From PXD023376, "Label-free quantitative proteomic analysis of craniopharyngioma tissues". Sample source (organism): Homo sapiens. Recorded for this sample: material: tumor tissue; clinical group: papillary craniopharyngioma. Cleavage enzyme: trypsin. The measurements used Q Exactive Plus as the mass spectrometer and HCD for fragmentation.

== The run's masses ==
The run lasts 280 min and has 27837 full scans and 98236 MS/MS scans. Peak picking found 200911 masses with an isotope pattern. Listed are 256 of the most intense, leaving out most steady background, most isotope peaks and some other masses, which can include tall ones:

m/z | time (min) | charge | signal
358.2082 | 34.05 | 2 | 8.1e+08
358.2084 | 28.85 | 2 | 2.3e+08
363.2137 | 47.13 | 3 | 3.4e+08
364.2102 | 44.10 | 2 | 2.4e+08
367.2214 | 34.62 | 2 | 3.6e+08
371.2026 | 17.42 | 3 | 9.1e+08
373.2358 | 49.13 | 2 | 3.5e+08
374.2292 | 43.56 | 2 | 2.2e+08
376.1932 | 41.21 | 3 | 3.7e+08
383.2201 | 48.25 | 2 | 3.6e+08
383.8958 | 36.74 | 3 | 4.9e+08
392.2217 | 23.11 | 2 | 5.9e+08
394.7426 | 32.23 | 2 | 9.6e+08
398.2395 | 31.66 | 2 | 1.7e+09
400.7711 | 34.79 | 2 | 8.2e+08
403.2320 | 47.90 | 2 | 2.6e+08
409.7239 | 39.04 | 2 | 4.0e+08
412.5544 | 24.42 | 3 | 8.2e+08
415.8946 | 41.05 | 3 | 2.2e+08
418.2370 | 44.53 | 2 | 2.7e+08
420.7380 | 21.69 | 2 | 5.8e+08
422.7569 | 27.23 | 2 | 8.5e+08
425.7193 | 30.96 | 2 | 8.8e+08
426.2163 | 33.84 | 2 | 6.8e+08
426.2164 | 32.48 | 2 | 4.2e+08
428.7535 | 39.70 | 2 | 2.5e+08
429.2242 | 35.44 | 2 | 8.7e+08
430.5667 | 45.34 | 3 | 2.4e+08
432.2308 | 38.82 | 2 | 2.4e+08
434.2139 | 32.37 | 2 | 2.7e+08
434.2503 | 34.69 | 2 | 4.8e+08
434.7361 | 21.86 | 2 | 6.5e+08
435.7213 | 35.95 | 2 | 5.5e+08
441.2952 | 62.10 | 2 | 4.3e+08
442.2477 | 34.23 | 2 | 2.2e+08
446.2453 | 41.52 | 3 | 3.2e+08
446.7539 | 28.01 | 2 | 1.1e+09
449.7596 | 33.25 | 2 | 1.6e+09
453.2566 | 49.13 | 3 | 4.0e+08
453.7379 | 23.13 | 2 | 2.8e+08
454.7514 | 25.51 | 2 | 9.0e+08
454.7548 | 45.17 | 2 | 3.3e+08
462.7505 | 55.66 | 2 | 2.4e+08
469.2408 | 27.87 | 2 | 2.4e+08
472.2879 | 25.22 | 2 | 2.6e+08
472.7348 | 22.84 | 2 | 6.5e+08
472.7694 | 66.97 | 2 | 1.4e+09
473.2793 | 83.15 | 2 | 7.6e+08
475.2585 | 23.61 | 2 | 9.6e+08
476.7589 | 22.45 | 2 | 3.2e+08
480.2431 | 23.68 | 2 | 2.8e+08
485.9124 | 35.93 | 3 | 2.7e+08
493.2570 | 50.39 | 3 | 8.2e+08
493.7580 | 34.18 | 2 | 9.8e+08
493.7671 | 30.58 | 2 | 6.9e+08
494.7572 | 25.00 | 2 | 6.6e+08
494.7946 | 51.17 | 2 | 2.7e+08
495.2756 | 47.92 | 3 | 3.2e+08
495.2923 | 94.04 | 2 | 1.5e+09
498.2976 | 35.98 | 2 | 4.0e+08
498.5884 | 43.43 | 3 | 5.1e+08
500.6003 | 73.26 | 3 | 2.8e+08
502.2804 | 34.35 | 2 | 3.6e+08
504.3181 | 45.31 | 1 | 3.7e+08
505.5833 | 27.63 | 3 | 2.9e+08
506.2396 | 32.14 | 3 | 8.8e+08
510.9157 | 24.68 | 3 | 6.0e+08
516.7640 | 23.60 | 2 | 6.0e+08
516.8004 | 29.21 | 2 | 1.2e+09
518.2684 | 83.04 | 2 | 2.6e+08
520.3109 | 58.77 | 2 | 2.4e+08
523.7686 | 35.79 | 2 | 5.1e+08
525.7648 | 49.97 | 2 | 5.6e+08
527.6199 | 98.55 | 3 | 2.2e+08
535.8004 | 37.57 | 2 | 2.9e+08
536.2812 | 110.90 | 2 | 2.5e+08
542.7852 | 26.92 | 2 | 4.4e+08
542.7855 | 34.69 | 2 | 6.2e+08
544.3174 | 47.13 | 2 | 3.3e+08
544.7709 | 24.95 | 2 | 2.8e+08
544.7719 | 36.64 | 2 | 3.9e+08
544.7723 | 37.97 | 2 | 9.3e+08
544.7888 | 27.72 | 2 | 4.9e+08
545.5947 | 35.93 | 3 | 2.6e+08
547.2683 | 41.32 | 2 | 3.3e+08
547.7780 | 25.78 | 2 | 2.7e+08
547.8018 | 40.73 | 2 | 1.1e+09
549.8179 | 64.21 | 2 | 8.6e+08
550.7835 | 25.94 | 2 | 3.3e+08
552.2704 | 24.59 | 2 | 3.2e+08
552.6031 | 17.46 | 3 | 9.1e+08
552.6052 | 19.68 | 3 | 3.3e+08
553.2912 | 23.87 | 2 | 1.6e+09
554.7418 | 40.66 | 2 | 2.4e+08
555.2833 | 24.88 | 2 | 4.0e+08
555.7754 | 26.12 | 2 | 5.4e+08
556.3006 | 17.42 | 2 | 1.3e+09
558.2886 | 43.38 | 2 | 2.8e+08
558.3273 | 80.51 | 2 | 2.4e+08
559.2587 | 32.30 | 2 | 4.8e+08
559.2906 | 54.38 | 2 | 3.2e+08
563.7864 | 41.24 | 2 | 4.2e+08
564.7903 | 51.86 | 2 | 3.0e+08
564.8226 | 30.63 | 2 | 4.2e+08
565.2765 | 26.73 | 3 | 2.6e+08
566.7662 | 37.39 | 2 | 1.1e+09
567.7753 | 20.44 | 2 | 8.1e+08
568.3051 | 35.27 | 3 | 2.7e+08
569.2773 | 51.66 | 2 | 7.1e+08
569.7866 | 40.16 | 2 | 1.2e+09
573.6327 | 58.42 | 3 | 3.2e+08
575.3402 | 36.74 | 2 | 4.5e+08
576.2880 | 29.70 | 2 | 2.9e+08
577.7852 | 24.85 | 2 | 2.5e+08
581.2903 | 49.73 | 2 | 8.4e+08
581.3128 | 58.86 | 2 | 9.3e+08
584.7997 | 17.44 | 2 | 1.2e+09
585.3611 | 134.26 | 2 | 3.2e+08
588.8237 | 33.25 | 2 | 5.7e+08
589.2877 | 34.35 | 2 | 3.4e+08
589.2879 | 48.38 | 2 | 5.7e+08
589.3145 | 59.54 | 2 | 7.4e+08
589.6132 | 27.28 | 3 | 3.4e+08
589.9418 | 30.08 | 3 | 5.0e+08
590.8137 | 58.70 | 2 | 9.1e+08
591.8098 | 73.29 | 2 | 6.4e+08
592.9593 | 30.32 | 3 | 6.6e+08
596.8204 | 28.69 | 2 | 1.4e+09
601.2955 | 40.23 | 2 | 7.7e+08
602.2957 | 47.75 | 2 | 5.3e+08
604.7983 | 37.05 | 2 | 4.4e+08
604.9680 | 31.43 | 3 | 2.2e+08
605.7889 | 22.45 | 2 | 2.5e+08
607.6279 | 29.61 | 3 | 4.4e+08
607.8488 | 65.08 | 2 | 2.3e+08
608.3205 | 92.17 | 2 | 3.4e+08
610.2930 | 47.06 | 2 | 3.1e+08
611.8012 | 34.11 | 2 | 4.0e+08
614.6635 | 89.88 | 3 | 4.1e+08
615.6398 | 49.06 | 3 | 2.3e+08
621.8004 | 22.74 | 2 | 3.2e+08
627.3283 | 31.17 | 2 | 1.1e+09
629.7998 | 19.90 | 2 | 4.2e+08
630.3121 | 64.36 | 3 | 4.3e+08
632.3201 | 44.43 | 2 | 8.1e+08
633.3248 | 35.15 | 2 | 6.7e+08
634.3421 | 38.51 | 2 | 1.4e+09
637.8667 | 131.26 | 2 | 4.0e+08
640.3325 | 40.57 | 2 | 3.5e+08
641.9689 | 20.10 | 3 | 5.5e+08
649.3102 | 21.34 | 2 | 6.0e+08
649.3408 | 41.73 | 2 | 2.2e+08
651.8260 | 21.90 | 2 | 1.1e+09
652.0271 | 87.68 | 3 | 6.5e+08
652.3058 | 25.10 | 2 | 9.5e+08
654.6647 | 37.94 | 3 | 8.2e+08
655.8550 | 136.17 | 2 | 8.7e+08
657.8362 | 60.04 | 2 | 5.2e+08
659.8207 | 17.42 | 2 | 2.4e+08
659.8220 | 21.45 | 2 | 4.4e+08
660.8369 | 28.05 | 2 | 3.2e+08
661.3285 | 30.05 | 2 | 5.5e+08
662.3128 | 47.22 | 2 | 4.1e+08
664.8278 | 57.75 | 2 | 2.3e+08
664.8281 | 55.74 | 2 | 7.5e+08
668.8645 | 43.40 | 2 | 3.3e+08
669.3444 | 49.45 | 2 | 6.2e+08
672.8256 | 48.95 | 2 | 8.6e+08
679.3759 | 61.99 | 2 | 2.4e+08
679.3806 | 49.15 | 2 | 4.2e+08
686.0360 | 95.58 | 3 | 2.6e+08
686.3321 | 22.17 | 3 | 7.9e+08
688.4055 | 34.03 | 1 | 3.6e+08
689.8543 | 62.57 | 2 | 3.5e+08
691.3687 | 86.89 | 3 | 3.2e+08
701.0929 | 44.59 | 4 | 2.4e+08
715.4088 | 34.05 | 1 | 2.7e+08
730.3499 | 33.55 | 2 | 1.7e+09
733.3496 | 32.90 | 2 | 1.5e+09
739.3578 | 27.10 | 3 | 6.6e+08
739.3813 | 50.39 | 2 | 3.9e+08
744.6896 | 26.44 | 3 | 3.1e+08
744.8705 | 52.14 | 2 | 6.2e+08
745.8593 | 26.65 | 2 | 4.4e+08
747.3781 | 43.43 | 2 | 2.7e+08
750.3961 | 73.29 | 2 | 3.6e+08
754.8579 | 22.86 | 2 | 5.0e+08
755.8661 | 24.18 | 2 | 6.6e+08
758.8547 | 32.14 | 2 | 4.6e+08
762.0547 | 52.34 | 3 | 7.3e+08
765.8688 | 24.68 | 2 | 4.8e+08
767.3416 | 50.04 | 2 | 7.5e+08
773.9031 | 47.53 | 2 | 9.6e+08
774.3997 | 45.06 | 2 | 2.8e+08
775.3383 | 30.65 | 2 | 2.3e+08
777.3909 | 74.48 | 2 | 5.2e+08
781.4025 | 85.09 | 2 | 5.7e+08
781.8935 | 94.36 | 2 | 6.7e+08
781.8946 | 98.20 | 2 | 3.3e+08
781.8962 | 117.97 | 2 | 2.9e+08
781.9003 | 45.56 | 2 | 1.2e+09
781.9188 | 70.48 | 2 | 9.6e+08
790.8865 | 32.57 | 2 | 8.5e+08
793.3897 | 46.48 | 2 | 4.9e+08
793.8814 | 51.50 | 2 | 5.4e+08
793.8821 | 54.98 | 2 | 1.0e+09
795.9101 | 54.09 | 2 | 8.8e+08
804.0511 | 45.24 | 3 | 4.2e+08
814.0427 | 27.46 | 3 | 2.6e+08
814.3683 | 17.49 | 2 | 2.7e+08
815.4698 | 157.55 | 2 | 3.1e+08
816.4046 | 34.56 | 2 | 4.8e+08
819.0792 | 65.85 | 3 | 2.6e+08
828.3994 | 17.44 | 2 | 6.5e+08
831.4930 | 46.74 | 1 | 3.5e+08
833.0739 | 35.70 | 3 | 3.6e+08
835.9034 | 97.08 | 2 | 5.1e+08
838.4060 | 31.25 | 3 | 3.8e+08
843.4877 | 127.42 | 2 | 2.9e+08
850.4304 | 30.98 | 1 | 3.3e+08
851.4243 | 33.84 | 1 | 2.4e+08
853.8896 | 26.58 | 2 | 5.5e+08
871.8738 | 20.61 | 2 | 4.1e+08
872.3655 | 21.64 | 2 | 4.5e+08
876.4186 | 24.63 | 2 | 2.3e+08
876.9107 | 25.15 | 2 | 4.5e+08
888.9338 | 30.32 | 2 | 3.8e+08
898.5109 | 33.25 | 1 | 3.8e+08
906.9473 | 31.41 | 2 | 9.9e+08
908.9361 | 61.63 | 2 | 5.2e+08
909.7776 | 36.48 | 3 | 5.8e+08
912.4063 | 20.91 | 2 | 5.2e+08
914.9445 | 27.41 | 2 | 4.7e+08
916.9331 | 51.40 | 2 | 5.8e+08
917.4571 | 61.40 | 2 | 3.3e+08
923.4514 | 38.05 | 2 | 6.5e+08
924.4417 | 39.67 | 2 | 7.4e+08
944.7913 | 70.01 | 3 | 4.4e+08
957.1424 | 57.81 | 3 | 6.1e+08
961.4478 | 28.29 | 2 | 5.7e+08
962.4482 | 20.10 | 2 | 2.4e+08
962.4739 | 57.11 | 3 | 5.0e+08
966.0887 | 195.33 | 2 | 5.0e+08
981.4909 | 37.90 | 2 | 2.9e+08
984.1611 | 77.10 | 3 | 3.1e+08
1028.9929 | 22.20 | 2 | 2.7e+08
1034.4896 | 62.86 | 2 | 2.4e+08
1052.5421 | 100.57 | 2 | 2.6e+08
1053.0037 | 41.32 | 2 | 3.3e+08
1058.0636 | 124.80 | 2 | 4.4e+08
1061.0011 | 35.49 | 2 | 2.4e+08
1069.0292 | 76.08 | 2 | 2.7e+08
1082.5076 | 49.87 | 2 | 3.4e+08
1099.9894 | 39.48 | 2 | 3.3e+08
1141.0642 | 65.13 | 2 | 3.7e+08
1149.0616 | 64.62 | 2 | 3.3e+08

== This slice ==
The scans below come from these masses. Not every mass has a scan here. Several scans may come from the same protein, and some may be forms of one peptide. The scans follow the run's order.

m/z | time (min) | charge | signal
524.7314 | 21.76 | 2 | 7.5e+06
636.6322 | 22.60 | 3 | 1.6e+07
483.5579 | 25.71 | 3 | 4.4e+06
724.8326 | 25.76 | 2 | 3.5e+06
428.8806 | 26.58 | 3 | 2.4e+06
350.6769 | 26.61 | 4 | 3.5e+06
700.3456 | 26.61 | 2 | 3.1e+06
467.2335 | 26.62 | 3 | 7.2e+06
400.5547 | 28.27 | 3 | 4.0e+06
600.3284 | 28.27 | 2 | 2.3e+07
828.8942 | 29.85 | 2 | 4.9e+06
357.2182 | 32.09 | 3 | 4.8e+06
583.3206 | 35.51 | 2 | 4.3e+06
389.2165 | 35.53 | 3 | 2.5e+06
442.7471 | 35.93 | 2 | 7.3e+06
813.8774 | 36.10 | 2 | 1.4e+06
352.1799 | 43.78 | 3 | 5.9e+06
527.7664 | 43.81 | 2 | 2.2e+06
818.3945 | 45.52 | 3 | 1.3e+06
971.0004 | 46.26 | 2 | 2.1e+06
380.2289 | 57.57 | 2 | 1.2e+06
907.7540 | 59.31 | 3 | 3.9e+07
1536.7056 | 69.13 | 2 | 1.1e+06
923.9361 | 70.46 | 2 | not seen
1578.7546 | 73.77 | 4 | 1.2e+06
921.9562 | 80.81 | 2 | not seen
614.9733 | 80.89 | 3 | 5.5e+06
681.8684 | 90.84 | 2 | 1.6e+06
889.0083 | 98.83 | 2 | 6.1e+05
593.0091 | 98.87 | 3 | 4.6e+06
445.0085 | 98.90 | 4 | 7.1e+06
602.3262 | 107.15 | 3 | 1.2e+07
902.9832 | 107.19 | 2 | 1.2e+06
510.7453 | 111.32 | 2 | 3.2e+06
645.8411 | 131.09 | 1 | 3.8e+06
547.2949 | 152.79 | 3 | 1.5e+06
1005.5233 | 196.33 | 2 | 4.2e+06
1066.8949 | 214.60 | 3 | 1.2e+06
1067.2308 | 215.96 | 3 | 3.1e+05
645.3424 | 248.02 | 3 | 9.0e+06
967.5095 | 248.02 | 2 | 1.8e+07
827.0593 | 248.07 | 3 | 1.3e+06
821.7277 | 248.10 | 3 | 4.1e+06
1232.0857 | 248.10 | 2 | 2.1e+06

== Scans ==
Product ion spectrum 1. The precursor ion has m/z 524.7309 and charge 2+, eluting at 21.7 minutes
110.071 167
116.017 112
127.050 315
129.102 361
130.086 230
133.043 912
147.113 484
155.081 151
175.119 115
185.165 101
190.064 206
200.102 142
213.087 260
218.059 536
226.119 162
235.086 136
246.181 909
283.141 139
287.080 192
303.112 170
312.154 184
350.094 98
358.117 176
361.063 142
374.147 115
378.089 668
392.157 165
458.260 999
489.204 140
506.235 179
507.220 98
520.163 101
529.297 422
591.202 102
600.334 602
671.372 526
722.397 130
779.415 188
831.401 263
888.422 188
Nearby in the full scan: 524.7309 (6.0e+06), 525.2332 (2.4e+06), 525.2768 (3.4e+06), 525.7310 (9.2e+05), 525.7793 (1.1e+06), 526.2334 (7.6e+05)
Fragment matches:
147.11  y1
246.18  y2
458.26  y4
529.30  y5
600.33  y6
671.37  y7
831.40  y8
888.42  y9
218.06  b2
378.09  b3
520.16  b5
591.20  b6
129.10  y1-H2O
130.09  y1-NH3
133.04  a1
190.06  a2
350.09  a3
213.09  int PD
303.11  int C[Carbamidomethyl]AA
312.15  int PDV
374.15  int C[Carbamidomethyl]AAA
Proposed sequence: C[Carbamidomethyl]GC[Carbamidomethyl]AAAPDVK (almost certain)
Source protein: Tenascin (TNC, P24821)

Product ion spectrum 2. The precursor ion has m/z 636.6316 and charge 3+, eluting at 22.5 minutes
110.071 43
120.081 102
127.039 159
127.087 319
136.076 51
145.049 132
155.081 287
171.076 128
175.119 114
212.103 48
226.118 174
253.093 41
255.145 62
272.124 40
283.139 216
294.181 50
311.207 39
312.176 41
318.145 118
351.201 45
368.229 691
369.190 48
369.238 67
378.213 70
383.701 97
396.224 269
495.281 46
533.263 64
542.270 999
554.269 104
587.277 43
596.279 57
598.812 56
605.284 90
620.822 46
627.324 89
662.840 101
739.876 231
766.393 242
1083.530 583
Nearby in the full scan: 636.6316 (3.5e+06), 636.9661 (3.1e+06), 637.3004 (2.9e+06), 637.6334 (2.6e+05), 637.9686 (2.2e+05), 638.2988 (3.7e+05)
Fragment matches:
1083.53  y9
542.27  y9²⁺
598.81  y10²⁺
627.32  y11²⁺
533.26  y9-H2O²⁺
110.07  H immonium
120.08  F immonium
Proposed sequence: GC[Carbamidomethyl]AFC[Carbamidomethyl]GGLGHRITDC[Carbamidomethyl]PK as its M+2 isotope (less likely)
Source protein: Probable ATP-dependent RNA helicase DDX41 (DDX41, Q9UJV9), if the peptide is right

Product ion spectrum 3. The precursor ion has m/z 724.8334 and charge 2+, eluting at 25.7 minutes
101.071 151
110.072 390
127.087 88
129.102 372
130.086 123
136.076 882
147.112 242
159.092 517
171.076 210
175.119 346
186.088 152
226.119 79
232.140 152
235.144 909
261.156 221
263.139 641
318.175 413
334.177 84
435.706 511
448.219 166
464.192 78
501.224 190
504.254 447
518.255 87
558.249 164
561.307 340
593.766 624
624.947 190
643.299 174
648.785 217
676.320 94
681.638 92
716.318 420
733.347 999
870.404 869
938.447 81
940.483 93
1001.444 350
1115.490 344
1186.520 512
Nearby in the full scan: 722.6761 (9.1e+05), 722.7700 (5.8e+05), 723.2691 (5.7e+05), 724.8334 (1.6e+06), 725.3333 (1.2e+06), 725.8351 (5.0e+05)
Fragment matches:
175.12  y1
232.14  y2
676.32  y6
733.35  y7
870.40  y8
435.71  y8²⁺
1001.44  y9
501.22  y9²⁺
1115.49  y10
558.25  y10²⁺
1186.52  y11
593.77  y11²⁺
643.30  y12²⁺
263.14  b2
334.18  b3
448.22  b4
716.32  b6
235.14  a2
186.09  int AN
110.07  H immonium
136.08  Y immonium
Proposed sequence: YVANMHGDETVGR (almost certain)
Source protein: Carboxypeptidase M (CPM, P14384)

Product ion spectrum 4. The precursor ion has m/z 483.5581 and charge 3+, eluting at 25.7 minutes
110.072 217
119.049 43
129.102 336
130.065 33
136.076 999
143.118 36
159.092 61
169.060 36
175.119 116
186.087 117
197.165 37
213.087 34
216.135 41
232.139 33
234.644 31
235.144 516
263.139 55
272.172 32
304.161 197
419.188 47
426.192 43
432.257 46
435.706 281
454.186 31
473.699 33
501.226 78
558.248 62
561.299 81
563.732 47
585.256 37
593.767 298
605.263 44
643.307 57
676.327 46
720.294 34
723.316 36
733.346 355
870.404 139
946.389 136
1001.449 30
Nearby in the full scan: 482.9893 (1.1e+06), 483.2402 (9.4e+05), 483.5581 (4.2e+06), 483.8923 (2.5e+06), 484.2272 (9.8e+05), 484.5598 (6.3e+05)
The same neutral mass as scan 3, in a different charge state and at about the same time. Recurring here: scan 3's y7, y8, y8²⁺, y9, y9²⁺, y10²⁺, y11²⁺ and y12²⁺.
Fragment matches:
175.12  y1
232.14  y2
432.26  y4
561.30  y5
676.33  y6
733.35  y7
870.40  y8
435.71  y8²⁺
1001.45  y9
501.23  y9²⁺
558.25  y10²⁺
593.77  y11²⁺
643.31  y12²⁺
263.14  b2
585.26  y11-NH3²⁺
235.14  a2
186.09  int AN
454.19  int ANMH
110.07  H immonium
136.08  Y immonium
Proposed sequence: YVANMHGDETVGR (almost certain)
Source protein: Carboxypeptidase M (CPM, P14384)
Likely interfering peptide: KIKDPDASKPEDWDER (4+), giving y2 304.16, y3 419.19, y4 605.26, y5 720.29, y7 946.39

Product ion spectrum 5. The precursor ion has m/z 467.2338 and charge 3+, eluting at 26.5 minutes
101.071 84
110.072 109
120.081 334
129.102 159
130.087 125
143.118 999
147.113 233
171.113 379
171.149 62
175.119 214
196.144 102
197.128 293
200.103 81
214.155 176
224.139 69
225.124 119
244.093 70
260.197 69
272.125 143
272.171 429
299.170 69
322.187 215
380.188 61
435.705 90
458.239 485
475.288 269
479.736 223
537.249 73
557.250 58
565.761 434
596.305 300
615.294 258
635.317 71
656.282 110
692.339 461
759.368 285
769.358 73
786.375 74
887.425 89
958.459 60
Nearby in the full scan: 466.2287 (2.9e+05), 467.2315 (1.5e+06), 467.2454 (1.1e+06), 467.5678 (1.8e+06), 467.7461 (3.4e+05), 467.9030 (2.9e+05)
Fragment matches:
175.12  y1
322.19  y2
596.31  y4
759.37  y5
380.19  y5²⁺
887.43  y6
958.46  y7
479.74  y7²⁺
537.25  y8²⁺
565.76  y9²⁺
615.29  y10²⁺
171.11  b2
435.71  y6-NH3²⁺
557.25  y9-NH3²⁺
786.38  b8-H2O
143.12  a2
200.10  int AQ
244.09  int GDA
272.13  int VGD
101.07  Q immonium
110.07  H immonium
120.08  F immonium
Proposed sequence: AVVGDAQYHHFR (almost certain)
Source protein: Galectin-7 (LGALS7, P47929)

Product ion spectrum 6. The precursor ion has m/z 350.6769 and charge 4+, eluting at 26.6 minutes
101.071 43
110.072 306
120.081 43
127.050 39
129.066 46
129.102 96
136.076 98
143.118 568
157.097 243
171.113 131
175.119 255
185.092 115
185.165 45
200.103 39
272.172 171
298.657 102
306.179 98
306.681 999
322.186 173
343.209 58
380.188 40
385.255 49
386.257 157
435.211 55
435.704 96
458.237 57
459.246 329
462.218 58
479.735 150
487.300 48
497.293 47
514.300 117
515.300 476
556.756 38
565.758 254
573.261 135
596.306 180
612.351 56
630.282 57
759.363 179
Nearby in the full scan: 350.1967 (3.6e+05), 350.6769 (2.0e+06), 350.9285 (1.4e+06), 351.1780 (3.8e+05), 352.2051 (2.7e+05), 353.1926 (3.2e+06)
Same neutral mass as scan 5, in a different charge state and at about the same time. The peaks in common include that scan's b2, y1, y2, y4, y5, y5²⁺, y7²⁺ and y9²⁺.
Fragment matches:
175.12  y1
322.19  y2
459.25  y3
596.31  y4
298.66  y4²⁺
759.36  y5
380.19  y5²⁺
479.74  y7²⁺
565.76  y9²⁺
171.11  b2
435.70  y6-NH3²⁺
556.76  y9-H2O²⁺
462.22  b9-H2O²⁺
143.12  a2
129.10  int VG-CO
157.10  int VG
200.10  int AQ
101.07  Q immonium
110.07  H immonium
120.08  F immonium
136.08  Y immonium
Proposed sequence: AVVGDAQYHHFR (almost certain)
Source protein: Galectin-7 (LGALS7, P47929)

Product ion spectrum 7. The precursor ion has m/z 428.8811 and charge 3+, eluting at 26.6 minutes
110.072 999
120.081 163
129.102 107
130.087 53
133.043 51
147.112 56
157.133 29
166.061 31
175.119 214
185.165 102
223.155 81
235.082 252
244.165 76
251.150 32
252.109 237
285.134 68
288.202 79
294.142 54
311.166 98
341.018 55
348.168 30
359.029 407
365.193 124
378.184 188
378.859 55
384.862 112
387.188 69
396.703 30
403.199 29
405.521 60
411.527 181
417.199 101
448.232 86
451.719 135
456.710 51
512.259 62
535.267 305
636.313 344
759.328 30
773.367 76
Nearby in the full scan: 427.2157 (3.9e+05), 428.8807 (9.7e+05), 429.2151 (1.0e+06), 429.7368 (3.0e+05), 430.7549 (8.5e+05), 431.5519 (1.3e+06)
Fragment matches:
175.12  y1
288.20  y2
448.23  y3
535.27  y4
636.31  y5
773.37  y6
387.19  y6²⁺
252.11  b2
365.19  b3
512.26  b4
378.18  y6-H2O²⁺
451.72  y7-H2O²⁺
235.08  b2-NH3
348.17  b3-NH3
223.16  int HI-CO
251.15  int HI
285.13  int FH
110.07  H immonium
120.08  F immonium
133.04  C(cam) immonium
Proposed sequence: NHIFHTSC[Carbamidomethyl]LR (almost certain)
Source protein: E3 ubiquitin-protein ligase synoviolin (SYVN1, Q86TM6)

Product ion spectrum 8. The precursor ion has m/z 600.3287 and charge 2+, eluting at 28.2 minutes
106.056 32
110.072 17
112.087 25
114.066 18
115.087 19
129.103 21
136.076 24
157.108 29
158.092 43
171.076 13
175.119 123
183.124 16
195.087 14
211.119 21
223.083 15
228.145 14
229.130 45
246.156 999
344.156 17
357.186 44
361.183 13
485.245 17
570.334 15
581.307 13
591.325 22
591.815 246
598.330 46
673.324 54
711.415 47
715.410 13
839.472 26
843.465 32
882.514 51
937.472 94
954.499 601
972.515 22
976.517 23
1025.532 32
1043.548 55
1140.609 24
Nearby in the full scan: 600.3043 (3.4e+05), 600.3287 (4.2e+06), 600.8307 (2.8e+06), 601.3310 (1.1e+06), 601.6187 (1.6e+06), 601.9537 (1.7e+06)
Fragment matches:
175.12  y1
246.16  y2
361.18  y3
715.41  y6
843.47  y7
972.52  y8
1043.55  y9
228.15  b2
357.19  b3
485.25  b4
598.33  b5
711.42  b6
839.47  b7
954.50  b8
1025.53  b9
157.11  y1-H2O
158.09  y1-NH3
229.13  y2-NH3
344.16  y3-NH3
211.12  b2-NH3
581.31  b5-NH3
937.47  b8-NH3
570.33  a5
591.33  prec-H2O²⁺
591.82  prec-NH3²⁺
112.09  R-NH3 immonium
Proposed sequence: RAEQLLQDAR (almost certain)
Source protein: Laminin subunit beta-2 (LAMB2, P55268)

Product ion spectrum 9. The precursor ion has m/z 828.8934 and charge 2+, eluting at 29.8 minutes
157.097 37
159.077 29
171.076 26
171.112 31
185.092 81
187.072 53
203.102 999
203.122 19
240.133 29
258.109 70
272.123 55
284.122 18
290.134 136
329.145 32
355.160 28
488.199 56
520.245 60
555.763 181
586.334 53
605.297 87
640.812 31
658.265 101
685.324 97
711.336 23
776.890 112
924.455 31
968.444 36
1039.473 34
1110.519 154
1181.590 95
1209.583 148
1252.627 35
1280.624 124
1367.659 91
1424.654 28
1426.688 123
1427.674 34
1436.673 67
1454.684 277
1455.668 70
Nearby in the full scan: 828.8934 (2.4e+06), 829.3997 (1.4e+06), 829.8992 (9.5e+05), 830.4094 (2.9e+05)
Fragment matches:
203.10  y2
290.13  y3
187.07  b2
258.11  b3
329.15  b4
685.32  b7
968.44  b10
1039.47  b11
520.25  b11²⁺
1110.52  b12
555.76  b12²⁺
1209.58  b13
605.30  b13²⁺
1280.62  b14
640.81  b14²⁺
1367.66  b15
1454.68  b16
185.09  y2-H2O
272.12  y3-H2O
1436.67  b16-H2O
159.08  a2
1181.59  a13
1252.63  a14
1426.69  a16
171.11  int AV
284.12  int PGE
355.16  int PGEA
Proposed sequence: GEAAAERPGEAAVASSPS (almost certain)
Source protein: Myristoylated alanine-rich C-kinase substrate (MARCKS, P29966)

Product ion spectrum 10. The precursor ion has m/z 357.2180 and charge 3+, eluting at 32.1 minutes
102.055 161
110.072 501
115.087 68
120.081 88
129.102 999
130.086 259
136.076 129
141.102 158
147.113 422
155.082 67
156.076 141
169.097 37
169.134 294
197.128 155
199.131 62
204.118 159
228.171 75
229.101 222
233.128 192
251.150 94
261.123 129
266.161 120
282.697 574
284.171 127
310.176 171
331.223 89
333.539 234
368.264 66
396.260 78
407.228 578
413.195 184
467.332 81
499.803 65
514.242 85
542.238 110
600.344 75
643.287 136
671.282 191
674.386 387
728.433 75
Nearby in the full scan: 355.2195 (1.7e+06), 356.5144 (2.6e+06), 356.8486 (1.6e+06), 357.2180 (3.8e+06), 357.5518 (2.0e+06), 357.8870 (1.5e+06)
Fragment matches:
147.11  y1
310.18  y2
407.23  y3
204.12  y3²⁺
674.39  y6
499.80  y9²⁺
333.54  y9³⁺
169.10  b2
396.26  b4
129.10  y1-H2O
130.09  y1-NH3
141.10  a2
368.26  a4
136.08  Y immonium
Proposed sequence: APVKPGIPYK (almost certain)
Source protein: NAD(P) transhydrogenase, mitochondrial (NNT, Q13423)

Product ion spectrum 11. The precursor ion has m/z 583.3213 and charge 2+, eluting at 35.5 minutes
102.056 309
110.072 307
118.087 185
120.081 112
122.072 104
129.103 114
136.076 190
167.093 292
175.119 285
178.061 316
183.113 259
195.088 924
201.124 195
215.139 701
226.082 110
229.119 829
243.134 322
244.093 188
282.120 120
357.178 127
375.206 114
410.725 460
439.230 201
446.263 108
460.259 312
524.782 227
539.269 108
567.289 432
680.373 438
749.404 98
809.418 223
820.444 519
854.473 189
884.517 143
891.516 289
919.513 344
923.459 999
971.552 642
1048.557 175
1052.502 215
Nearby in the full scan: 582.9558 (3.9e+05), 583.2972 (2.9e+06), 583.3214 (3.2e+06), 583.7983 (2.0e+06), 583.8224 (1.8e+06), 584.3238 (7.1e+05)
Fragment matches:
118.09  y1
884.52  y8
971.55  y9
195.09  b2
282.12  b3
539.27  b5
749.40  b7
375.21  b7²⁺
820.44  b8
410.73  b8²⁺
919.51  b9
460.26  b9²⁺
1048.56  b10
524.78  b10²⁺
229.12  y2-H2O
167.09  a2
891.52  a9
102.06  E immonium
110.07  H immonium
Proposed sequence: GHSTRPLAVEV (almost certain)
Source protein: Tenascin (TNC, P24821)

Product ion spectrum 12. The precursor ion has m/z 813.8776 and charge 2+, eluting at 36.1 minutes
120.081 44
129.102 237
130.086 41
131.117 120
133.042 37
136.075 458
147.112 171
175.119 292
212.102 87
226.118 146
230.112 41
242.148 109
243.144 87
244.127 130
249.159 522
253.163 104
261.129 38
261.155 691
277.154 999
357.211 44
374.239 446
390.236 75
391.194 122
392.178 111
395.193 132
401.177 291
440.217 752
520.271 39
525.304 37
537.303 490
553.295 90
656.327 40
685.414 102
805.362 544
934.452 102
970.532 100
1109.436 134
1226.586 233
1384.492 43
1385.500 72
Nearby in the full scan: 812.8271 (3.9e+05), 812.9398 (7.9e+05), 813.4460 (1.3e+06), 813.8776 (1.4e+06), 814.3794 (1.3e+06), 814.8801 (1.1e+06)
Fragment matches:
175.12  y1
1226.59  y10
401.18  b3
1109.44  b9
805.36  prec-NH3²⁺
120.08  F immonium
136.08  Y immonium
Proposed sequence: REDYESQSNPVFR (highly likely)
Source protein: Chloride channel CLIC-like protein 1 (CLCC1, Q96S66)

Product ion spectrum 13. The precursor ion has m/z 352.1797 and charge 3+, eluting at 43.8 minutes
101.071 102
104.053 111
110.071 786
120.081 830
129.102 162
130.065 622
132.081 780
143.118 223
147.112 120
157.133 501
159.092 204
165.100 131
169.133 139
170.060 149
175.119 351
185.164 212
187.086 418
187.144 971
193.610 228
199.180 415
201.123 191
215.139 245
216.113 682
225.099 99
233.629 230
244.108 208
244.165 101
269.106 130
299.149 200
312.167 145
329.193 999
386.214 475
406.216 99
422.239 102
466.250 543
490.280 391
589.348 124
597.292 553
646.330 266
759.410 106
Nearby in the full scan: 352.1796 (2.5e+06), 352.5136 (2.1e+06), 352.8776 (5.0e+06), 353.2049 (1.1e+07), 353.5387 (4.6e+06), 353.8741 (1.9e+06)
Fragment matches:
175.12  y1
329.19  y3
165.10  y3²⁺
466.25  y4
233.63  y4²⁺
597.29  y5
299.15  y5²⁺
406.22  y7²⁺
244.11  b2
312.17  y3-NH3
216.11  a2
104.05  M immonium
110.07  H immonium
159.09  W immonium
Proposed sequence: GWTLMHPGR (almost certain)
Source protein: Procollagen-lysine,2-oxoglutarate 5-dioxygenase 1 (PLOD1, Q02809)

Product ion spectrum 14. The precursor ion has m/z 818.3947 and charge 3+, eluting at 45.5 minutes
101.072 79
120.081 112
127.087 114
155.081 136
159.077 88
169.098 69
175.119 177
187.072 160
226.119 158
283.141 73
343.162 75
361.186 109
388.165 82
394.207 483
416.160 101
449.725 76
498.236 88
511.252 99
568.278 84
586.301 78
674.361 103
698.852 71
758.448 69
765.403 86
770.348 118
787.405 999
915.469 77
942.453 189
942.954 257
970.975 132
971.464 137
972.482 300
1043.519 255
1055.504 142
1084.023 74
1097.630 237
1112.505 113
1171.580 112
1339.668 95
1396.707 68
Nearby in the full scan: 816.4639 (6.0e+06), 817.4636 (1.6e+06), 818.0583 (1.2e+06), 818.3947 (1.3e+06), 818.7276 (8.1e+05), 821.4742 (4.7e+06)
Fragment matches:
175.12  y1
942.45  y20²⁺
970.98  y21²⁺
187.07  b2
343.16  b4
511.25  b6
568.28  b7
159.08  a2
942.95  y20²⁺ iso1
Proposed sequence: GEVGAPGSKGEAGPTGPM[Oxidation]GAMGPLGPR as its M+2 isotope (less likely) or GEVGAPGSKGEAGPTGPMGAM[Oxidation]GPLGPR as its M+2 isotope (less likely) or GEVGAPGSKGEAGPTGP[Oxidation]MGAMGPLGPR as its M+2 isotope (less likely) or GEVGAPGSKGEAGP[Oxidation]TGPMGAMGPLGPR as its M+2 isotope (less likely)
Source protein: Collagen alpha-2(V) chain (COL5A2, P05997), if the peptide is right

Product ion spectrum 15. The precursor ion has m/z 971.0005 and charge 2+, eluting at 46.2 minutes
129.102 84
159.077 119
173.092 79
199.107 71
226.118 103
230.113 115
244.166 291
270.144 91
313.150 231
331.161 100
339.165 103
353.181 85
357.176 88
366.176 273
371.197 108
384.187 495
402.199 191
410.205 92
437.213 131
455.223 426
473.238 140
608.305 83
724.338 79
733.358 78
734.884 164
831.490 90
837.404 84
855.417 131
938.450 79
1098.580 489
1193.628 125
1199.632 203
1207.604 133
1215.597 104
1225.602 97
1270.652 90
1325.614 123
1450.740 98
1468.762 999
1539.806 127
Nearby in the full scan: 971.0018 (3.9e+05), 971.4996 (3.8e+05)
Fragment matches:
244.17  y2
1098.58  y11
1199.63  y12
1270.65  y13
1468.76  y15
734.88  y15²⁺
1539.81  y16
159.08  b2
230.11  b3
331.16  b4
402.20  b5
473.24  b6
129.10  y1-H2O
1450.74  y15-H2O
313.15  b4-H2O
384.19  b5-H2O
455.22  b6-H2O
173.09  int AT
199.11  int PT
270.14  int APT
Proposed sequence: SAATAAPTATPAAQESGTIPK (highly likely)
Source protein: Alkyldihydroxyacetonephosphate synthase, peroxisomal (AGPS, O00116)

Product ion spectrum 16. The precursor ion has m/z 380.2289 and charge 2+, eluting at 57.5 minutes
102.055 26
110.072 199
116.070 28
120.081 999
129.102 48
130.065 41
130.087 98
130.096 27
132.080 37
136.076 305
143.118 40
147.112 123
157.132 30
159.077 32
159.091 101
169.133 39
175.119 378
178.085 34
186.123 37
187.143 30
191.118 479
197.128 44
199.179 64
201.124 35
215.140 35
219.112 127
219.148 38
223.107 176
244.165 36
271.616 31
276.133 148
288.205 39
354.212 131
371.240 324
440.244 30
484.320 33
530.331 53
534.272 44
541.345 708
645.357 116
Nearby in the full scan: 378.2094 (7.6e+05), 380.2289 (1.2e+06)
Fragment matches:
175.12  y1
371.24  y3
484.32  y4
541.35  y5
219.11  b2
276.13  b3
354.21  y3-NH3
191.12  a2
169.13  int PV-CO
197.13  int PV
120.08  F immonium
Proposed sequence: AFGIPVR (about even)

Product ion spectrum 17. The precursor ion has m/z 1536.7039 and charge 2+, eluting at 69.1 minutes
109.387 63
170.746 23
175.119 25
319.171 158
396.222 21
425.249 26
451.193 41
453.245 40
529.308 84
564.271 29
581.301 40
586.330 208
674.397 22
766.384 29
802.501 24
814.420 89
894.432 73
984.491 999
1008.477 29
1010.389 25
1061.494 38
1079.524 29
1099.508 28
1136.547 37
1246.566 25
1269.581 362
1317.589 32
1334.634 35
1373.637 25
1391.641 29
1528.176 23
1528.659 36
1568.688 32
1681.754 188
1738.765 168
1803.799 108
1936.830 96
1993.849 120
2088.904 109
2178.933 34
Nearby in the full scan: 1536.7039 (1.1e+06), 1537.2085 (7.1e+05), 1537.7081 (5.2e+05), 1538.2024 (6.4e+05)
Fragment matches:
175.12  y1
319.17  y3
529.31  y5
586.33  y6
814.42  y8
984.49  y10
1099.51  y11
1269.58  y13
1568.69  y16
1681.75  y17
1738.77  y18
1061.49  y23²⁺
2178.93  y24
1246.57  y27²⁺
453.25  b5
581.30  b6
766.38  b8
894.43  b9
1008.48  b11
1079.52  b12
1136.55  b13
1334.63  b15
1391.64  b16
1803.80  b20
2088.90  b23
564.27  b6-NH3
1373.64  b16-H2O
425.25  a5
1528.18  prec-NH3²⁺
396.22  int PQGL
Proposed sequence: GPQGLQGQQGGAGPTGP[Oxidation]P[Oxidation]GEP[Oxidation]GDP[Oxidation]GPMGPIGSR (more likely than not)
Source protein: Collagen alpha-2(V) chain (COL5A2, P05997), if the peptide is right

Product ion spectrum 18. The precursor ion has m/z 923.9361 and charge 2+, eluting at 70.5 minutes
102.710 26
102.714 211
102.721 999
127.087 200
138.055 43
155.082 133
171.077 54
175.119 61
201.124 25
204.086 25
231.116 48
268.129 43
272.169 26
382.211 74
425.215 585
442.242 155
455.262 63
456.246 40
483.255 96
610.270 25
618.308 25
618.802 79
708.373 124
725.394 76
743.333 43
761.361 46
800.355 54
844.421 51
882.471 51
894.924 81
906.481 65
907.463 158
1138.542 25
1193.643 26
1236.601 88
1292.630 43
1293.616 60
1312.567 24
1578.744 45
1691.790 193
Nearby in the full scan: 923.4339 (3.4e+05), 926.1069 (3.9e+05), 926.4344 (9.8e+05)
Fragment matches:
175.12  y1
1236.60  y11
618.80  y11²⁺
1293.62  y12
610.27  b6
Proposed sequence: VC[Carbamidomethyl]GVHGTSYGKGSYFAR as its M+1 isotope (about even) or MNC[Carbamidomethyl]C[Carbamidomethyl]IGLGEKARGSHR as its M+1 isotope (less likely)
Source protein: Protein mono-ADP-ribosyltransferase PARP12 (PARP12, Q9H0J9), if the peptide is right

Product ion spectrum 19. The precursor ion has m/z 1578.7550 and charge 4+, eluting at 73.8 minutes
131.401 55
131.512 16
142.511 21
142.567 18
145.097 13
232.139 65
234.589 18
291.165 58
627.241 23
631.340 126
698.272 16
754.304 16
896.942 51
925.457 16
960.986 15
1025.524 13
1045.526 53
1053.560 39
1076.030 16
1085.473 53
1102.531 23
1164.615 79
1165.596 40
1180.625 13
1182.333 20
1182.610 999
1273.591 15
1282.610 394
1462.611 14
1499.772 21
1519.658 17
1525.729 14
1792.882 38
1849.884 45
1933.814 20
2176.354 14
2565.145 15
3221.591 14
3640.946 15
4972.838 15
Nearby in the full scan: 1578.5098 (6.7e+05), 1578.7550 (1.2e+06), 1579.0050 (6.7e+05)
Fragment matches: no assignments
Proposed sequence: none found

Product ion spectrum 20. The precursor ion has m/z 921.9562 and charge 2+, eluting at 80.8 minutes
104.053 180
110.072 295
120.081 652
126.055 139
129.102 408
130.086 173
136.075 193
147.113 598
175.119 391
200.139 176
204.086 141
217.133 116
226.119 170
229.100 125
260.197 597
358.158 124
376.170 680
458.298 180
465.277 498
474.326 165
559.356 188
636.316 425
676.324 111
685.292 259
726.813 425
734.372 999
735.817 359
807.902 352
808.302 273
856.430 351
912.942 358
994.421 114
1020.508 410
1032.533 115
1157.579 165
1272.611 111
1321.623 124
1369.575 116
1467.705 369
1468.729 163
Fragment matches:
147.11  y1
260.20  y2
474.33  y4
1020.51  y10
1157.58  y11
636.32  y12²⁺
734.37  y14²⁺
807.90  y15²⁺
856.43  y16²⁺
229.10  b2
376.17  b3
1369.58  b13
685.29  b13²⁺
735.82  b14²⁺
129.10  y1-H2O
130.09  y1-NH3
358.16  b3-H2O
726.81  b14-H2O²⁺
912.94  prec-H2O²⁺
104.05  M immonium
110.07  H immonium
120.08  F immonium
Proposed sequence: MPFPVNHGASSEDTLLK (almost certain)
Source protein: Ubiquitin carboxyl-terminal hydrolase isozyme L1 (UCHL1, P09936)

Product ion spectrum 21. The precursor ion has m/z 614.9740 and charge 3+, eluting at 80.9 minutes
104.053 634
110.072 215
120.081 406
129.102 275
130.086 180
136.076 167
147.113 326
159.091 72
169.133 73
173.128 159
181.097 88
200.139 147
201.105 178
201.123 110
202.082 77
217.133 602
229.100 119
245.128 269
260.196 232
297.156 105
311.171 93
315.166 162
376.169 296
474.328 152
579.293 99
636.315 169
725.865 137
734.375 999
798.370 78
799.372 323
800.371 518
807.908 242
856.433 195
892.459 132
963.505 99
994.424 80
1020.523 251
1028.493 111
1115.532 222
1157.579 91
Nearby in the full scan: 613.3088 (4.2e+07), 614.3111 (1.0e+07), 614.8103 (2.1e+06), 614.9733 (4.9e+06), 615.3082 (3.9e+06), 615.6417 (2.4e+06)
Same neutral mass as scan 20, at another charge and at about the same time. The peaks in common include that scan's y2, y4, y10, y11, y12²⁺, y14²⁺, y15²⁺ and y16²⁺.
Fragment matches:
147.11  y1
260.20  y2
474.33  y4
892.46  y8
963.51  y9
1020.52  y10
1157.58  y11
579.29  y11²⁺
636.32  y12²⁺
734.38  y14²⁺
807.91  y15²⁺
856.43  y16²⁺
229.10  b2
376.17  b3
129.10  y1-H2O
130.09  y1-NH3
725.87  y14-NH3²⁺
201.11  a2
217.13  int PF-CO
245.13  int PF
311.17  int PVN
104.05  M immonium
110.07  H immonium
120.08  F immonium
Proposed sequence: MPFPVNHGASSEDTLLK (almost certain)
Source protein: Ubiquitin carboxyl-terminal hydrolase isozyme L1 (UCHL1, P09936)

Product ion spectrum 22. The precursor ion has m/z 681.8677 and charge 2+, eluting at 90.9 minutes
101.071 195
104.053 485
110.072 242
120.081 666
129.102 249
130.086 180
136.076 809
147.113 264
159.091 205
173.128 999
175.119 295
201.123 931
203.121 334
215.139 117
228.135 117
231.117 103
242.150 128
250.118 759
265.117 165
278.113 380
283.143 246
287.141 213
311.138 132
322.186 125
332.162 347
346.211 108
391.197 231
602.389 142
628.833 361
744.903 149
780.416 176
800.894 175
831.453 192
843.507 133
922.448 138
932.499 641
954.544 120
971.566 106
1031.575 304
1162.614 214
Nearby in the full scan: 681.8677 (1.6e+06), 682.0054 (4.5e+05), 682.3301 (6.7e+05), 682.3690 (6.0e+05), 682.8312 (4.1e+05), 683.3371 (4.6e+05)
Fragment matches:
147.11  y1
602.39  y6
831.45  y8
932.50  y9
1031.58  y10
1162.61  y11
201.12  b2
332.16  b3
129.10  y1-H2O
130.09  y1-NH3
173.13  a2
104.05  M immonium
Proposed sequence: SLMVTNDGATILK (almost certain)
Source protein: T-complex protein 1 subunit beta (CCT2, P78371)

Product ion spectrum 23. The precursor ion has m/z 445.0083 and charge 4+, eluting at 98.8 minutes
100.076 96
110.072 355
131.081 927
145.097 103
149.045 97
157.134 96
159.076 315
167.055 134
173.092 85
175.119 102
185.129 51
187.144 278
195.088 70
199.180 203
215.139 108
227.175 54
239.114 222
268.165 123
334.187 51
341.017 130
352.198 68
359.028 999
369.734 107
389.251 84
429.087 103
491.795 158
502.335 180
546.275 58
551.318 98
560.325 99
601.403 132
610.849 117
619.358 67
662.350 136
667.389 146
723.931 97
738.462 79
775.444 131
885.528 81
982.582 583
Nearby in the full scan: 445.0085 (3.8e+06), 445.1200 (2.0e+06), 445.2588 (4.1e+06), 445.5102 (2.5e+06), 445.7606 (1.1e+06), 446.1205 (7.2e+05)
Fragment matches:
175.12  y1
389.25  y3
502.34  y4
601.40  y5
738.46  y6
369.73  y6²⁺
885.53  y7
982.58  y8
491.80  y8²⁺
560.33  y9²⁺
610.85  y10²⁺
667.39  y11²⁺
723.93  y12²⁺
159.08  b2
551.32  y9-H2O²⁺
131.08  a2
145.10  int AT-CO
173.09  int AT
187.14  int TL-CO
199.18  int LI-CO
215.14  int TL
227.18  int LI
239.11  int TH
334.19  int ITH-H2O
352.20  int ITH
110.07  H immonium
Proposed sequence: SAATLITHPFHVITLR (almost certain)
Source protein: Mitochondrial carrier homolog 2 (MTCH2, Q9Y6C9)

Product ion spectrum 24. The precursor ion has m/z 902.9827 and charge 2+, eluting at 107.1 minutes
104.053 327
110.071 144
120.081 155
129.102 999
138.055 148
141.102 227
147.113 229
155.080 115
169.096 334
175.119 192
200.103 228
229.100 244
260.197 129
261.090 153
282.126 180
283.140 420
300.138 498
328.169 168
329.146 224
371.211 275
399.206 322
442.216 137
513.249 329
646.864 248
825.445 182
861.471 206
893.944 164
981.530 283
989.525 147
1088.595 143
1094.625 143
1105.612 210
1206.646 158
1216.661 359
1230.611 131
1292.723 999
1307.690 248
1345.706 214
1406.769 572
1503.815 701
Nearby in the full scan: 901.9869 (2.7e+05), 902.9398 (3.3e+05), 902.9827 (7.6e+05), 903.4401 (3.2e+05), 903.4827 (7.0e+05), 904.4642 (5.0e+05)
Fragment matches:
147.11  y1
260.20  y2
825.45  y7
981.53  y9
1094.63  y10
1292.72  y12
646.86  y12²⁺
1406.77  y13
169.10  b2
300.14  b3
399.21  b4
513.25  b5
129.10  y1-H2O
282.13  b3-H2O
141.10  a2
371.21  a4
229.10  int PM
328.17  int PMV
104.05  M immonium
110.07  H immonium
Proposed sequence: APMVNPTLGVHEADLLK (almost certain)
Source protein: NAD(P) transhydrogenase, mitochondrial (NNT, Q13423)
Likely interfering peptide: QAEMEGAVQSIQGELSK (2+), giving b2 200.10, b3 329.15, y8 861.47, y9 989.53, y10 1088.60, y12 1216.66

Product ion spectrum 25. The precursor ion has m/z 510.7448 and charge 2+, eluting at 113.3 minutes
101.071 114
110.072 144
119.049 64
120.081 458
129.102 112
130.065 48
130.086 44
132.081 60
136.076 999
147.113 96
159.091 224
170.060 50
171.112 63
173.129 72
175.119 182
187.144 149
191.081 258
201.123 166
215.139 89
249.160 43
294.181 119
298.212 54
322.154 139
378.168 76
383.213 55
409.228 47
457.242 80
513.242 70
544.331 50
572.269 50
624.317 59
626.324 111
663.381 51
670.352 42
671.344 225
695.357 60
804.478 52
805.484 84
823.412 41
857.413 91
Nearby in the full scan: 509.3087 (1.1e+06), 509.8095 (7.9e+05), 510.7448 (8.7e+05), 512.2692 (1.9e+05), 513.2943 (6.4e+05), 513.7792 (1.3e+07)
Fragment matches:
147.11  y1
294.18  y2
457.24  y3
572.27  y4
671.34  y5
857.41  y6
129.10  y1-H2O
130.09  y1-NH3
322.15  a2
378.17  int VDY
120.08  F immonium
136.08  Y immonium
159.09  W immonium
Proposed sequence: YWVDYFK (almost certain)
Source protein: Neutral cholesterol ester hydrolase 1 (NCEH1, Q6PIU2)

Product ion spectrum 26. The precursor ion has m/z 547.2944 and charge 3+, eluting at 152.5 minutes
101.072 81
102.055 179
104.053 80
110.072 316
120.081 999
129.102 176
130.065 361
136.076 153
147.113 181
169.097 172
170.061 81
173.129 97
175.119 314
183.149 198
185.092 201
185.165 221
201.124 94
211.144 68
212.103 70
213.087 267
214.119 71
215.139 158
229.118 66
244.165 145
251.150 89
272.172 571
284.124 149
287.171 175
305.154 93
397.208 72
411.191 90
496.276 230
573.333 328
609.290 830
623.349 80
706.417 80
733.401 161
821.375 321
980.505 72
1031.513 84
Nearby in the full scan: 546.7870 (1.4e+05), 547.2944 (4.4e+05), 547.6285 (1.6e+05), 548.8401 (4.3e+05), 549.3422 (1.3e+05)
Fragment matches:
175.12  y1
609.29  y5
305.15  y5²⁺
821.38  y7
411.19  y7²⁺
1031.51  y9
496.28  b5
706.42  b7
185.17  a2
284.12  int DPA
397.21  int LDPA
136.08  Y immonium
Proposed sequence: VLDPAIPIPDPYSSR (highly likely)
Source protein: Laminin subunit beta-2 (LAMB2, P55268)

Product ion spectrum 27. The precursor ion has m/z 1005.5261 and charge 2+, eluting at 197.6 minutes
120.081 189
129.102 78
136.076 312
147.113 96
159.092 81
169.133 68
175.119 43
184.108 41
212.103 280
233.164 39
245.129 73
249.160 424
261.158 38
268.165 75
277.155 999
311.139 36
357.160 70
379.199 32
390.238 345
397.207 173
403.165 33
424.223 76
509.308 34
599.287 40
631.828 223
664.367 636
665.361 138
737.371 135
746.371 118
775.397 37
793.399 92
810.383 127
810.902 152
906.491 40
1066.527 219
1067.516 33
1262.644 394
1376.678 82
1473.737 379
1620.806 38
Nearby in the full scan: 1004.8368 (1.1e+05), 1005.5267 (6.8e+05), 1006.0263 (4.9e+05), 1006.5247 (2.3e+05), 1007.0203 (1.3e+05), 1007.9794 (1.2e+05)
Fragment matches:
147.11  y1
397.21  y3
664.37  y6
793.40  y7
906.49  y8
1066.53  y9
1262.64  y11
631.83  y11²⁺
1376.68  y12
1473.74  y13
737.37  y13²⁺
1620.81  y14
810.90  y14²⁺
277.16  b2
390.24  b3
129.10  y1-H2O
379.20  y3-H2O
775.40  y7-H2O
249.16  a2
184.11  int PN-CO
212.10  int PN
233.16  int IF-CO
245.13  int FP
261.16  int IF
268.17  int PGI
357.16  int PVC[Carbamidomethyl]
403.17  int C[Carbamidomethyl]LE
599.29  int PVC[Carbamidomethyl]LE
120.08  F immonium
136.08  Y immonium
Proposed sequence: YLIFPNPVC[Carbamidomethyl]LEPGISYK (almost certain)
Source protein: Laminin subunit beta-2 (LAMB2, P55268)

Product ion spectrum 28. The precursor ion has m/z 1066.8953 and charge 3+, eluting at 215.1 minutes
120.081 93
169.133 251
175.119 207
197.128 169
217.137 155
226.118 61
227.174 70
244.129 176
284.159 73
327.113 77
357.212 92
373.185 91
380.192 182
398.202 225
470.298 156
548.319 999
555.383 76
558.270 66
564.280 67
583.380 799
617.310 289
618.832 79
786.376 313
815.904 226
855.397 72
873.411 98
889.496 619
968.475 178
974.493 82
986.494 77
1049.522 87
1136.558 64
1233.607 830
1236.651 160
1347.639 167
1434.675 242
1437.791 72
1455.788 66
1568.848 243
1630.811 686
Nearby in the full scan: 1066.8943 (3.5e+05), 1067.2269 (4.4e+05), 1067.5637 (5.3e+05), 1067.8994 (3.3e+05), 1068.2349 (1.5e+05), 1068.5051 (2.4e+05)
Fragment matches:
175.12  y1
548.32  y4
889.50  y7
1049.52  y8
1136.56  y9
1233.61  y10
617.31  y10²⁺
1347.64  y11
1434.68  y12
1630.81  y14
815.90  y14²⁺
244.13  b2
357.21  b3
470.30  b4
583.38  b5
1455.79  b13
1568.85  b14
226.12  b2-H2O
1437.79  b13-H2O
555.38  a5
169.13  int PV-CO
197.13  int PV
227.17  int IL
284.16  int PVS
373.19  int PFQ
398.20  int PVSN
558.27  int PFQGQ
120.08  F immonium
Proposed sequence: KDILLPFQGQLDSIPVSNPSC[Carbamidomethyl]PMIPLYR (almost certain)
Source protein: Carboxypeptidase M (CPM, P14384)

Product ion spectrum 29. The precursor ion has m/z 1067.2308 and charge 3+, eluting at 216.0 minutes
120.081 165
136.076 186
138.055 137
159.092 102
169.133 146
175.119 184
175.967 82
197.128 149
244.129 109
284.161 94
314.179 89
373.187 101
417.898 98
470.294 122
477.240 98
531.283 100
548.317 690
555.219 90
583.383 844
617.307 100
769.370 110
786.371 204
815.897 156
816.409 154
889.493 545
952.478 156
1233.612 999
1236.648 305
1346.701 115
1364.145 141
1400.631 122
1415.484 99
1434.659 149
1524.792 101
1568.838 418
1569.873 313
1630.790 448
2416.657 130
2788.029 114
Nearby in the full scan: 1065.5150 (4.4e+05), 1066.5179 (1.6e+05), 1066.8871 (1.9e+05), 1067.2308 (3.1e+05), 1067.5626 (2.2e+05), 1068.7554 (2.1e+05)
Fragment matches:
175.12  y1
548.32  y4
889.49  y7
1233.61  y10
617.31  y10²⁺
1434.66  y12
1630.79  y14
815.90  y14²⁺
244.13  b2
470.29  b4
583.38  b5
1568.84  b14
531.28  y4-NH3
169.13  int PV-CO
197.13  int PV
284.16  int PVS
373.19  int PFQ
120.08  F immonium
136.08  Y immonium
Proposed sequence: KDILLPFQGQLDSIPVSNPSC[Carbamidomethyl]PMIPLYR as its M+1 isotope (highly likely)
Source protein: Carboxypeptidase M (CPM, P14384)

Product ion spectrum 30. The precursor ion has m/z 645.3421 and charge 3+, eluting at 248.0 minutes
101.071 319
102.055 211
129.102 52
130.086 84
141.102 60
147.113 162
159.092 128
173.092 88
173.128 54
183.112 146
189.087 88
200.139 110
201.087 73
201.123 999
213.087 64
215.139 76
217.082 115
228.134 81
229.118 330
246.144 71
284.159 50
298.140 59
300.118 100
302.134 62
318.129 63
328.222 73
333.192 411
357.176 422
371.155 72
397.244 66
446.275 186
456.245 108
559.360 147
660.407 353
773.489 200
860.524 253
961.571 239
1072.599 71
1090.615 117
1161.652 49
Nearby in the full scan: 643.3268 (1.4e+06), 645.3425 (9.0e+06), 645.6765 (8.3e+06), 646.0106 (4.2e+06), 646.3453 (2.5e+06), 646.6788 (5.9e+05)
Fragment matches:
147.11  y1
333.19  y2
446.28  y3
559.36  y4
660.41  y5
773.49  y6
860.52  y7
961.57  y8
1090.62  y9
1161.65  y10
229.12  b2
357.18  b3
456.25  b4
129.10  y1-H2O
130.09  y1-NH3
1072.60  y9-H2O
201.12  a2
173.09  int TA
189.09  int TS
200.14  int QV-CO
201.09  int AE
215.14  int LT
217.08  int SE
228.13  int QV
300.12  int SET-H2O
302.13  int ETA
318.13  int SET
328.22  int LTL
101.07  Q immonium
102.06  E immonium
159.09  W immonium
Proposed sequence: DLQVSETAETSLTLLWK (almost certain)
Source protein: Tenascin (TNC, P24821)

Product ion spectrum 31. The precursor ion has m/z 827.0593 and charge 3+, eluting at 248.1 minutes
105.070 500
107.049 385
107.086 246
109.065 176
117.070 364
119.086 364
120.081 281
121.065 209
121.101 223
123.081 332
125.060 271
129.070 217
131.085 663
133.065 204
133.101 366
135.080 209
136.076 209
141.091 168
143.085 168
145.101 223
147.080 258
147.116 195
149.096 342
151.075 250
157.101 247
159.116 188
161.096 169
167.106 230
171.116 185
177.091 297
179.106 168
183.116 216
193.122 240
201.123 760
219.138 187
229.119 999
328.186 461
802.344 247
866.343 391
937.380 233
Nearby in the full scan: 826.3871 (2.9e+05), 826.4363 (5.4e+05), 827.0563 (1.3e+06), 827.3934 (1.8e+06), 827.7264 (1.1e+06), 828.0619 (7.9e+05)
Fragment matches:
866.34  y6
937.38  y7
229.12  b2
328.19  b3
802.34  y6-CH4SO
201.12  a2
Proposed sequence: DLVVTEVTEETVNLAWDNEM[Oxidation]R (about even)
Source protein: Tenascin (TNC, P24821), if the peptide is right

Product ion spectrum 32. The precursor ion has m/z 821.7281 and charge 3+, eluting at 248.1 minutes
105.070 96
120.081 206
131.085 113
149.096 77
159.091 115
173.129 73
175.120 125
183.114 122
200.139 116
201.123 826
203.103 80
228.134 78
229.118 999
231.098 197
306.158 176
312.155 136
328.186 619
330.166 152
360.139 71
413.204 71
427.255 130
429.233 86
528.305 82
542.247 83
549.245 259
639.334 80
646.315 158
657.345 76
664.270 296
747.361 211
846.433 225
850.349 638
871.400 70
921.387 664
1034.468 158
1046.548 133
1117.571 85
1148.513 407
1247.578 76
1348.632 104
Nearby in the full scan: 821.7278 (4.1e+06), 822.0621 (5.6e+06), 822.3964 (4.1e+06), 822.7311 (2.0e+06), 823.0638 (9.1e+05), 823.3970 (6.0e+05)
Fragment matches:
175.12  y1
306.16  y2
549.25  y4
664.27  y5
850.35  y6
921.39  y7
1034.47  y8
1148.51  y9
1247.58  y10
1348.63  y11
229.12  b2
328.19  b3
427.26  b4
528.31  b5
657.35  b6
639.33  b6-H2O
201.12  a2
200.14  int NL-CO
203.10  int TE-CO
228.13  int NL
231.10  int TE
312.16  int VTE-H2O
330.17  int VTE
360.14  int TEE
429.23  int VVTE
159.09  W immonium
Proposed sequence: DLVVTEVTEETVNLAWDNEMR (almost certain)
Source protein: Tenascin (TNC, P24821)

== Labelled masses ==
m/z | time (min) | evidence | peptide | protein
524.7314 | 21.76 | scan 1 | C[Carbamidomethyl]GC[Carbamidomethyl]AAAPDVK | TNC
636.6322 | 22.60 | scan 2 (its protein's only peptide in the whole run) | GC[Carbamidomethyl]AFC[Carbamidomethyl]GGLGHRITDC[Carbamidomethyl]PK as its M+2 isotope (only a guess) | DDX41, if the peptide is right (rests on one peptide)
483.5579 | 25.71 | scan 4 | YVANMHGDETVGR | CPM
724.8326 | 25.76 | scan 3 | YVANMHGDETVGR | CPM
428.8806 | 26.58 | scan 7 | NHIFHTSC[Carbamidomethyl]LR | SYVN1
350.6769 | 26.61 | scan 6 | AVVGDAQYHHFR | LGALS7
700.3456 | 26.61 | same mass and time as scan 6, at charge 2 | AVVGDAQYHHFR | LGALS7
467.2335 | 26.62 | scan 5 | AVVGDAQYHHFR | LGALS7
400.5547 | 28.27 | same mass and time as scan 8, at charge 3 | RAEQLLQDAR | LAMB2
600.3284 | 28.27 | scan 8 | RAEQLLQDAR | LAMB2
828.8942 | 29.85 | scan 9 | GEAAAERPGEAAVASSPS | MARCKS
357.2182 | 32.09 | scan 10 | APVKPGIPYK | NNT
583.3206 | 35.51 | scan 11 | GHSTRPLAVEV | TNC
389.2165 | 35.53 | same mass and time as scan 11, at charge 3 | GHSTRPLAVEV | TNC
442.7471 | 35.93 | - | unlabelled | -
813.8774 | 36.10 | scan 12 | REDYESQSNPVFR | CLCC1
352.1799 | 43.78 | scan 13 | GWTLMHPGR | PLOD1
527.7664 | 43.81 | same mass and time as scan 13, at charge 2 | GWTLMHPGR | PLOD1
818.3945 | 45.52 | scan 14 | GEVGAPGSKGEAGPTGPM[Oxidation]GAMGPLGPR as its M+2 isotope (only a guess) | COL5A2, if the peptide is right
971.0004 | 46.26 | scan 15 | SAATAAPTATPAAQESGTIPK | AGPS
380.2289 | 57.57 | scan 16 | AFGIPVR (uncertain) | -
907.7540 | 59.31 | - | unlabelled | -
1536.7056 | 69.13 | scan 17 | GPQGLQGQQGGAGPTGP[Oxidation]P[Oxidation]GEP[Oxidation]GDP[Oxidation]GPMGPIGSR (uncertain) | COL5A2, if the peptide is right
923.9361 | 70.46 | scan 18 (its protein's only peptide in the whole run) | VC[Carbamidomethyl]GVHGTSYGKGSYFAR as its M+1 isotope (uncertain) | PARP12, if the peptide is right (rests on one peptide)
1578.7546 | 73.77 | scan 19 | unlabelled | -
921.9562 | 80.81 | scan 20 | MPFPVNHGASSEDTLLK | UCHL1
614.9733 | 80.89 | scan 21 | MPFPVNHGASSEDTLLK | UCHL1
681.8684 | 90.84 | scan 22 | SLMVTNDGATILK | CCT2
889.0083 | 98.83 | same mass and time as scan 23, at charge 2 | SAATLITHPFHVITLR | MTCH2
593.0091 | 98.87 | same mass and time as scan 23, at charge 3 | SAATLITHPFHVITLR | MTCH2
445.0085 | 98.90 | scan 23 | SAATLITHPFHVITLR | MTCH2
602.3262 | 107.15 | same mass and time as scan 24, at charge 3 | APMVNPTLGVHEADLLK | NNT
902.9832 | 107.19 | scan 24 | APMVNPTLGVHEADLLK | NNT
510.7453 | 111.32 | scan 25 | YWVDYFK | NCEH1
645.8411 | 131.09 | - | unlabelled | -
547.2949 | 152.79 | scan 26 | VLDPAIPIPDPYSSR | LAMB2
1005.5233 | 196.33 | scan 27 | YLIFPNPVC[Carbamidomethyl]LEPGISYK | LAMB2
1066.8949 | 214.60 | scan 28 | KDILLPFQGQLDSIPVSNPSC[Carbamidomethyl]PMIPLYR | CPM
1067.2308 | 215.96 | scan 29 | KDILLPFQGQLDSIPVSNPSC[Carbamidomethyl]PMIPLYR as its M+1 isotope | CPM
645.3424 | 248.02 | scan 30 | DLQVSETAETSLTLLWK | TNC
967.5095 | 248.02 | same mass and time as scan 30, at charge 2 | DLQVSETAETSLTLLWK | TNC
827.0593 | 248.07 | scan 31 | DLVVTEVTEETVNLAWDNEM[Oxidation]R (uncertain) | TNC, if the peptide is right
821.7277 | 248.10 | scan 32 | DLVVTEVTEETVNLAWDNEMR | TNC
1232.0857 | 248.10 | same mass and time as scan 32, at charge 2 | DLVVTEVTEETVNLAWDNEMR | TNC

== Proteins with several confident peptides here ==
- Scans 1, 11, 30 and 32: 4 peptides of Tenascin (TNC, P24821). These scans cover residues 111-120, 628-648, 990-1006 and 1332-1342 of its 2201 residues. Scan 31 may belong here too.
- Scans 3, 4, 28 and 29: 2 peptides of Carboxypeptidase M (CPM, P14384). These scans cover residues 78-90 and 390-417 of its 443 residues.
- Scans 8, 26 and 27: 3 peptides of Laminin subunit beta-2 (LAMB2, P55268). These scans cover residues 221-235, 674-690 and 1582-1591 of its 1798 residues.
- Scans 10 and 24: 2 peptides of NAD(P) transhydrogenase, mitochondrial (NNT, Q13423). These scans cover residues 46-55 and 130-146 of its 1086 residues.